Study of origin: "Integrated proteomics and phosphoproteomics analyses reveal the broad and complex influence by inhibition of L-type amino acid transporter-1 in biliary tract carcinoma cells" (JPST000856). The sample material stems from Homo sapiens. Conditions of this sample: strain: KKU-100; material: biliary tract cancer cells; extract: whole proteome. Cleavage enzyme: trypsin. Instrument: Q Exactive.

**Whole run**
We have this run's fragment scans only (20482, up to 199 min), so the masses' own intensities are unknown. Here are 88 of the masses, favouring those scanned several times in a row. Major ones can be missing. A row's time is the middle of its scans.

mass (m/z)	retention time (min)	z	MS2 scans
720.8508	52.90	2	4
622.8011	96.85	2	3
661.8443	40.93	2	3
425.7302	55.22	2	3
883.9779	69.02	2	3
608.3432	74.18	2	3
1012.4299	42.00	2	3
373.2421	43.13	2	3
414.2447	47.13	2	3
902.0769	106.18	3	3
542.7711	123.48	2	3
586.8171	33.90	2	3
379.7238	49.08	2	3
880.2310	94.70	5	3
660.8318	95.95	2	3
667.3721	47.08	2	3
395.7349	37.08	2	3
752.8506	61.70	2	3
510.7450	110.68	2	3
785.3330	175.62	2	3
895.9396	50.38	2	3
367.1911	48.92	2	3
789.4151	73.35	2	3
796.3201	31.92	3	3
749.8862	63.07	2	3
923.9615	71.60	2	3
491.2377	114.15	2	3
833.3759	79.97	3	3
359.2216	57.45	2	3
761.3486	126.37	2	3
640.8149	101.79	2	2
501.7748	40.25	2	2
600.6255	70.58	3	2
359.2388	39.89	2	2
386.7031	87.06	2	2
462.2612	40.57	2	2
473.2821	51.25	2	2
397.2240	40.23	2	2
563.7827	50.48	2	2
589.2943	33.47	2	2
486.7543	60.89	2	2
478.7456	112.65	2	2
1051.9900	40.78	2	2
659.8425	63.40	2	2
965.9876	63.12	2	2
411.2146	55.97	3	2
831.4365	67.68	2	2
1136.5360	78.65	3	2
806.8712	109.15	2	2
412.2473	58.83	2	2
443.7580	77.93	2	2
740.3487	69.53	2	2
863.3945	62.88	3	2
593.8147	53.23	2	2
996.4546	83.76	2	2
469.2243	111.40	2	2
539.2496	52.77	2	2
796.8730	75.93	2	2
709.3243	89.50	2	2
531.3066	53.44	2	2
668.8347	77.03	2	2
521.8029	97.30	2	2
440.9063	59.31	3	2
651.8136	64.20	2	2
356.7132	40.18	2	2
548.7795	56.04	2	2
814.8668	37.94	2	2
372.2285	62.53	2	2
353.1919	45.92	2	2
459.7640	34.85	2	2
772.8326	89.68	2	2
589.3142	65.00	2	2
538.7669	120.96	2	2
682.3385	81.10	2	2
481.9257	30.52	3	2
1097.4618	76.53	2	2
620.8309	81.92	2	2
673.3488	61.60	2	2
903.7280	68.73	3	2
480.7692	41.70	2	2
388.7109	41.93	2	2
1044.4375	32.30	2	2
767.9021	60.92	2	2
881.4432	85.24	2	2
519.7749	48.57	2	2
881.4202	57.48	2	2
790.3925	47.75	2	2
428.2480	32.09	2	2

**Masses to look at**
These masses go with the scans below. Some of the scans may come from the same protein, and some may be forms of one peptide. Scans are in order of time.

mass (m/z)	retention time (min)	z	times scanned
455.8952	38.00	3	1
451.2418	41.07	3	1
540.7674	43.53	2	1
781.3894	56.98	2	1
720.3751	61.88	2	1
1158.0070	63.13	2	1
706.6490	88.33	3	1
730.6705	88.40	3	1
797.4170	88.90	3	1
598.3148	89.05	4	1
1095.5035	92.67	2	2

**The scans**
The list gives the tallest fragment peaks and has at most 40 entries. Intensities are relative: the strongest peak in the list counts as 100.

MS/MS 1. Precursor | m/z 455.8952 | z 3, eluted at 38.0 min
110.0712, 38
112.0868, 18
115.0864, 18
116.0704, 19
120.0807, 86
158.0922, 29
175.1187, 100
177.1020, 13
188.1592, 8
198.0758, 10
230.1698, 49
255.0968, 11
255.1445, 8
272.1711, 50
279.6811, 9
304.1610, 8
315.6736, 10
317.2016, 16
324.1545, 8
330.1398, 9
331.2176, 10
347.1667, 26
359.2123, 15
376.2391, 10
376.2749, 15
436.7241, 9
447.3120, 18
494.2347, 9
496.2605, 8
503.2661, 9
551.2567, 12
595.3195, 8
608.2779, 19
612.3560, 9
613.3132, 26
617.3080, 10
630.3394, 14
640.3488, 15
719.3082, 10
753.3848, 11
What each peak is:
ion	m/z
y1	175.1187
y3	347.1667
y4	494.2347
y5	551.2567
y6	608.2779
b1	359.2123
b3	630.3394
b3(2+)	315.6736
b6(2+)	436.7241
y1-NH3	158.0922
y3-NH3	330.1398
y7-NH3	719.3082
b3-NH3	613.3132
a1	331.2176
immonium R-NH3	112.0868
immonium F	120.0807
intact tag	230.1698
Plausible peptides:
- [+229.1629]-ERDQGGFGDR (prob. 0.99)

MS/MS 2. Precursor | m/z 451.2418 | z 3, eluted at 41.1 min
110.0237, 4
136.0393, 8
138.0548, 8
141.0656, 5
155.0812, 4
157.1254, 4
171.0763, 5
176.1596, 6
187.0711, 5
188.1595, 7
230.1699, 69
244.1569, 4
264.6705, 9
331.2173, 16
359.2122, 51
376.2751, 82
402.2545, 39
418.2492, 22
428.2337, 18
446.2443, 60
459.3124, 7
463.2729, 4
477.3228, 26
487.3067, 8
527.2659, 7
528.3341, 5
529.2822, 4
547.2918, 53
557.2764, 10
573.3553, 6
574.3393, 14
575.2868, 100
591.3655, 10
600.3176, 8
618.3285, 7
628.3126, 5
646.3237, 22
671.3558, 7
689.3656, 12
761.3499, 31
What each peak is:
ion	m/z
y1	376.2751
y2	477.3228
y3	591.3655
b1	359.2122
b2	446.2443
b3	575.2868
b4	646.3237
b5	761.3499
y2-H2O	459.3124
y3-H2O	573.3553
y3-NH3	574.3393
y4-NH3	689.3656
b2-H2O	428.2337
b3-H2O	557.2764
b4-H2O	628.3126
a1	331.2173
a2	418.2492
a3	547.2918
a4	618.3285
AD internal	187.0711
intact tag	230.1699
Plausible peptides:
- [+229.1629]-ESEADNTK[+229.1629] (prob. 0.99)

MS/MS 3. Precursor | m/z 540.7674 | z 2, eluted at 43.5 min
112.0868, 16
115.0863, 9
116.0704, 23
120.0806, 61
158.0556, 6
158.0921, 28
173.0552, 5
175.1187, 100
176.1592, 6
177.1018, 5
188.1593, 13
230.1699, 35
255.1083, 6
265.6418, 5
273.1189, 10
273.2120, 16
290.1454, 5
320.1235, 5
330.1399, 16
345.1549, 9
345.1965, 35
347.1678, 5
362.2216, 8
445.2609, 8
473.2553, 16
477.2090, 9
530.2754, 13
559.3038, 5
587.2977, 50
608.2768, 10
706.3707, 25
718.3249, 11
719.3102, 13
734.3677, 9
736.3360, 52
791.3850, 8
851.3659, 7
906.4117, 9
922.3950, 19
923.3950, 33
Against scan 1, the neutral mass is about 285.14 Da lighter. Shared peaks include scan 1's y1, y3 and y6. Moved by the same mass: scan 1's b3 to 345.1965 (b1 here).
What each peak is:
ion	m/z
y1	175.1187
y2	290.1454
y3	347.1678
y6	608.2768
y7	736.3360
b1	345.1965
b2	473.2553
b3	530.2754
b4	587.2977
b5	734.3677
b6	791.3850
b7	906.4117
y1-NH3	158.0921
y2-NH3	273.1189
y3-NH3	330.1399
y4-NH3	477.2090
y7-H2O	718.3249
y7-NH3	719.3102
a2	445.2609
a4	559.3038
a5	706.3707
GD internal	173.0552
FGD internal	320.1235
immonium R-NH3	112.0868
immonium F	120.0806
intact tag	230.1699
Plausible peptides:
- [+229.1629]-DQGGFGDR (prob. 0.99)

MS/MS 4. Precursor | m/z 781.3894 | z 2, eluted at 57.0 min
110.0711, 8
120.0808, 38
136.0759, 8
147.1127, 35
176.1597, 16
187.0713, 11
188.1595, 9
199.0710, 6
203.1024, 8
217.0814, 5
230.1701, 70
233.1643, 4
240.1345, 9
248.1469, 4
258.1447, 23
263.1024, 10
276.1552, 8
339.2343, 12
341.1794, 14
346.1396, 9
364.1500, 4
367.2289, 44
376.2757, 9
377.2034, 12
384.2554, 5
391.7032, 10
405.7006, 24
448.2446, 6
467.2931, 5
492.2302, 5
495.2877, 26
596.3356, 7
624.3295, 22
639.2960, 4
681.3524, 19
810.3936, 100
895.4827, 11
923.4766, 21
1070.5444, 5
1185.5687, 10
What each peak is: none
Plausible peptides: no peptide assigned

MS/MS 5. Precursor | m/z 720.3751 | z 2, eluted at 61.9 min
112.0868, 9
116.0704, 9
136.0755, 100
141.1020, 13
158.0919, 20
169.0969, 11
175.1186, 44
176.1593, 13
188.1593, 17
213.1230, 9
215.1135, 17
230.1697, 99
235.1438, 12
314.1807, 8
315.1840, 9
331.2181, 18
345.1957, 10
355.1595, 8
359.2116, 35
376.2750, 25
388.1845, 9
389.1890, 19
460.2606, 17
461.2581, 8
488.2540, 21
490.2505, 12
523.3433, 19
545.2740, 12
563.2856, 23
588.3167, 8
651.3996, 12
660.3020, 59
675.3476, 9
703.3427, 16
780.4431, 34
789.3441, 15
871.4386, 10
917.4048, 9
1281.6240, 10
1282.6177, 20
What each peak is:
ion	m/z
y1	376.2750
y2	523.3433
y3	651.3996
y4	780.4431
b1	359.2116
b2	488.2540
b3	545.2740
b4	660.3020
b5	789.3441
b6	917.4048
a1	331.2181
a2	460.2606
intact tag	230.1697
Plausible peptides:
- [+229.1629]-EEGN[+0.9840]EQFK[+229.1629] (prob. 0.99)

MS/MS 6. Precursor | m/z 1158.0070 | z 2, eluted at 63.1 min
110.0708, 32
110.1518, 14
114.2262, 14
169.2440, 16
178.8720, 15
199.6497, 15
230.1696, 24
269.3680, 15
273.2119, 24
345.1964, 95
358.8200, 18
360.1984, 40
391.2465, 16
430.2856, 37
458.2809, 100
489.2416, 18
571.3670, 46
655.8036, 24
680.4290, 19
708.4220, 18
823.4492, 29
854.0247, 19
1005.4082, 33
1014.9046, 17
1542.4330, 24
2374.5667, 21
What each peak is:
ion	m/z
y3	360.1984
y4	489.2416
y8	1005.4082
b1	345.1964
b2	458.2809
b3	571.3670
b4	708.4220
b5	823.4492
b9(2+)	655.8036
a2	430.2856
a4	680.4290
immonium H	110.0708
intact tag	230.1696
Plausible peptides:
- [+229.1629]-DLIHDQDEDEEEEEGQR (prob. 0.99)

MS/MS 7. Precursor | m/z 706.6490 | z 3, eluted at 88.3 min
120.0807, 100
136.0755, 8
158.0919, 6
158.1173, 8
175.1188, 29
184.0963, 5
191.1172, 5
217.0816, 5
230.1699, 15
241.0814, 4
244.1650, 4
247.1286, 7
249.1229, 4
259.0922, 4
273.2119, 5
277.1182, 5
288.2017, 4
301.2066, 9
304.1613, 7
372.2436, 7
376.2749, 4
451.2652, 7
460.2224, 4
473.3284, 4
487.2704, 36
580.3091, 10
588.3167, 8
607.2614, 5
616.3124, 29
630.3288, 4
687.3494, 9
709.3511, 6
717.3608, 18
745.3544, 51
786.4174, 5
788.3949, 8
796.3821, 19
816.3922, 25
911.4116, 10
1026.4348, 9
What each peak is: none
Plausible peptides: none found

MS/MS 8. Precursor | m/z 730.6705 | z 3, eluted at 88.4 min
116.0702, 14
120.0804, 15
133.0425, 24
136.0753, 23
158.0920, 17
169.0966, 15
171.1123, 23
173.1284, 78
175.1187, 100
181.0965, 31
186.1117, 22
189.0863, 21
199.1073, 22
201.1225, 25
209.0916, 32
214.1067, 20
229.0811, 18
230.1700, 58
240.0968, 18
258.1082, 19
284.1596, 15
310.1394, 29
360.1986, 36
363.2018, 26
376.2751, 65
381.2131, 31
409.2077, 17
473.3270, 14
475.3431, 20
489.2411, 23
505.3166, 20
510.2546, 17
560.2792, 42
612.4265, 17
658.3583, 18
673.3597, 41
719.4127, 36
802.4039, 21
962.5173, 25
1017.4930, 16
What each peak is:
ion	m/z
y1	175.1187
y3	360.1986
y4	489.2411
y5	560.2792
y6	673.3597
y7	802.4039
y9	1017.4930
b2	510.2546
y1-NH3	158.0920
AEG-H2O internal	240.0968
AEG internal	258.1082
immonium C(cam)	133.0425
intact tag	230.1700
Plausible peptides:
- [+229.1629]-VT[+79.9663]SVC[+57.0215]SETSQELAEGQR (prob. 0.50)
- [+229.1629]-VTS[+79.9663]VC[+57.0215]SETSQELAEGQR (prob. 0.25)
- [+229.1629]-VTSVC[+57.0215]S[+79.9663]ETSQELAEGQR (prob. 0.15)
- [+229.1629]-VTSVC[+57.0215]SET[+79.9663]SQELAEGQR (prob. 0.05)
These differ only in where the modification sits.

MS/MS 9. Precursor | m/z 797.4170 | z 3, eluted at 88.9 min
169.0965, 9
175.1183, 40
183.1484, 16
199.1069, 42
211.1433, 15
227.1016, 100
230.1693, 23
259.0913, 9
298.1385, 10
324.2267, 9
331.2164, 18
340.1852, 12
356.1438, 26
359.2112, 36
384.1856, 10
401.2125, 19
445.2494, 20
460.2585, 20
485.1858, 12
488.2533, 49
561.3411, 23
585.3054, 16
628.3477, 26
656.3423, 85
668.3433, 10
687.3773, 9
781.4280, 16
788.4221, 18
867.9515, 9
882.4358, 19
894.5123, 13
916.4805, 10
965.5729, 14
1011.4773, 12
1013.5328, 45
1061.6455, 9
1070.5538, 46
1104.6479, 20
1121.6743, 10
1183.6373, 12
What each peak is:
ion	m/z
y1	175.1183
y3	401.2125
y9	1121.6743
y9(2+)	561.3411
y14(2+)	867.9515
b1	359.2112
b2	488.2533
b3	585.3054
b4	656.3423
b6	882.4358
b7	1011.4773
y3-NH3	384.1856
y5-NH3	668.3433
y6-NH3	781.4280
y7-NH3	894.5123
y9-NH3	1104.6479
a1	331.2164
a2	460.2585
a4	628.3477
PA internal	169.0965
PL-CO internal	183.1484
EP-CO internal	199.1069
PL internal	211.1433
EP internal	227.1016
EE internal	259.0913
EPA internal	298.1385
PLL internal	324.2267
EPL internal	340.1852
PEE internal	356.1438
PEEE internal	485.1858
intact tag	230.1693
Plausible peptides:
- [+229.1629]-EEPAPEEEEPLLLQRPER (prob. 0.99)

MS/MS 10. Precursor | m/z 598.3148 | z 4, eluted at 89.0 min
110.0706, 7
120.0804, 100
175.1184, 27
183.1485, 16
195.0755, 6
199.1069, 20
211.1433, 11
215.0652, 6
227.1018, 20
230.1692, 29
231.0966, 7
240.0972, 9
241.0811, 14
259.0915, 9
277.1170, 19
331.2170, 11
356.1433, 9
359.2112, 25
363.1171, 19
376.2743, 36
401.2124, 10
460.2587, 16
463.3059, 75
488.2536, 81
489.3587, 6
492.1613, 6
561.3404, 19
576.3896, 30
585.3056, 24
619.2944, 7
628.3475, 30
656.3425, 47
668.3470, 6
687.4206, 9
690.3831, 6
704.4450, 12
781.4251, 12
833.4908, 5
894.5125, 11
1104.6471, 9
Same neutral mass as scan 9, at another charge and at about the same time. Shared peaks include that scan's b1, b2, b3, b4, y1, y3 and y9(2+).
What each peak is:
ion	m/z
y1	175.1184
y3	401.2124
y9(2+)	561.3404
y11(2+)	690.3831
b1	359.2112
b2	488.2536
b3	585.3056
b4	656.3425
y5-NH3	668.3470
y6-NH3	781.4251
y7-NH3	894.5125
y9-NH3	1104.6471
a1	331.2170
a2	460.2587
a4	628.3475
PEE internal	356.1433
intact tag	230.1692
Plausible peptides:
- [+229.1629]-EEPAPEEEEPLLLQRPER (prob. 0.90)

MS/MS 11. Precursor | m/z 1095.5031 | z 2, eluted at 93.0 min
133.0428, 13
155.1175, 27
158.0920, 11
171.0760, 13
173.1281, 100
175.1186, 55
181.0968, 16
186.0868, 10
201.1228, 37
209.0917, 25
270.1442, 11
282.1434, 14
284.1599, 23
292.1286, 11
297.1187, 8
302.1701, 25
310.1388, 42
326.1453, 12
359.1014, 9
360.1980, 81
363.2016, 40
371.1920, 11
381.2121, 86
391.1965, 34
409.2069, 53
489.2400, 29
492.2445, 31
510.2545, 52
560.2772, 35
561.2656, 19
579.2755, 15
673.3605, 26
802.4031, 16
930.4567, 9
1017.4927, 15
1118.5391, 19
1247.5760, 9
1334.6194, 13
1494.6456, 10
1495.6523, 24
What each peak is:
ion	m/z
y1	175.1186
y3	360.1980
y4	489.2400
y5	560.2772
y6	673.3605
y7	802.4031
y8	930.4567
y9	1017.4927
y10	1118.5391
y11	1247.5760
y12	1334.6194
y13	1494.6456
b2	510.2545
y1-NH3	158.0920
b2-H2O	492.2445
b3-H2O	579.2755
QEL internal	371.1920
immonium C(cam)	133.0428
Plausible peptides:
- [+229.1629]-VT[+79.9663]SVC[+57.0215]SETSQELAEGQR (prob. 0.90)
- [+229.1629]-VTS[+79.9663]VC[+57.0215]SETSQELAEGQR (prob. 0.10)
These differ only in where the modification sits.

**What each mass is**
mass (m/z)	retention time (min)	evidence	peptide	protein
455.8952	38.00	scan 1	[+229.1629]-ERDQGGFGDR	KHSRP
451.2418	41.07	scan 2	[+229.1629]-ESEADNTK[+229.1629]	PDLIM5
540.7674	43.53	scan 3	[+229.1629]-DQGGFGDR	KHSRP
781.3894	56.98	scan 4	not assigned	-
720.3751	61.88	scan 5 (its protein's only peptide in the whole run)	[+229.1629]-EEGN[+0.9840]EQFK[+229.1629]	TTC1 (rests on one peptide)
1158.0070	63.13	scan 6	[+229.1629]-DLIHDQDEDEEEEEGQR	NSFL1C
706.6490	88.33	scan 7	not assigned	-
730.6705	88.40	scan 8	[+229.1629]-VT[+79.9663]SVC[+57.0215]SETSQELAEGQR (site uncertain)	PDLIM5
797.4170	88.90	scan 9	[+229.1629]-EEPAPEEEEPLLLQRPER	UTP14A
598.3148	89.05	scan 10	[+229.1629]-EEPAPEEEEPLLLQRPER	UTP14A
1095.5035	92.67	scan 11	[+229.1629]-VT[+79.9663]SVC[+57.0215]SETSQELAEGQR (site uncertain)	PDLIM5

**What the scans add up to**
- Scans 1 and 3: 2 peptides of Far upstream element-binding protein 2 (KHSRP, Q92945). These scans cover residues 305-314 of its 711 residues.
- Scans 2, 8 and 11: 2 peptides of PDZ and LIM domain protein 5 (PDLIM5, Q96HC4). These scans cover residues 209-225 and 297-304 of its 596 residues.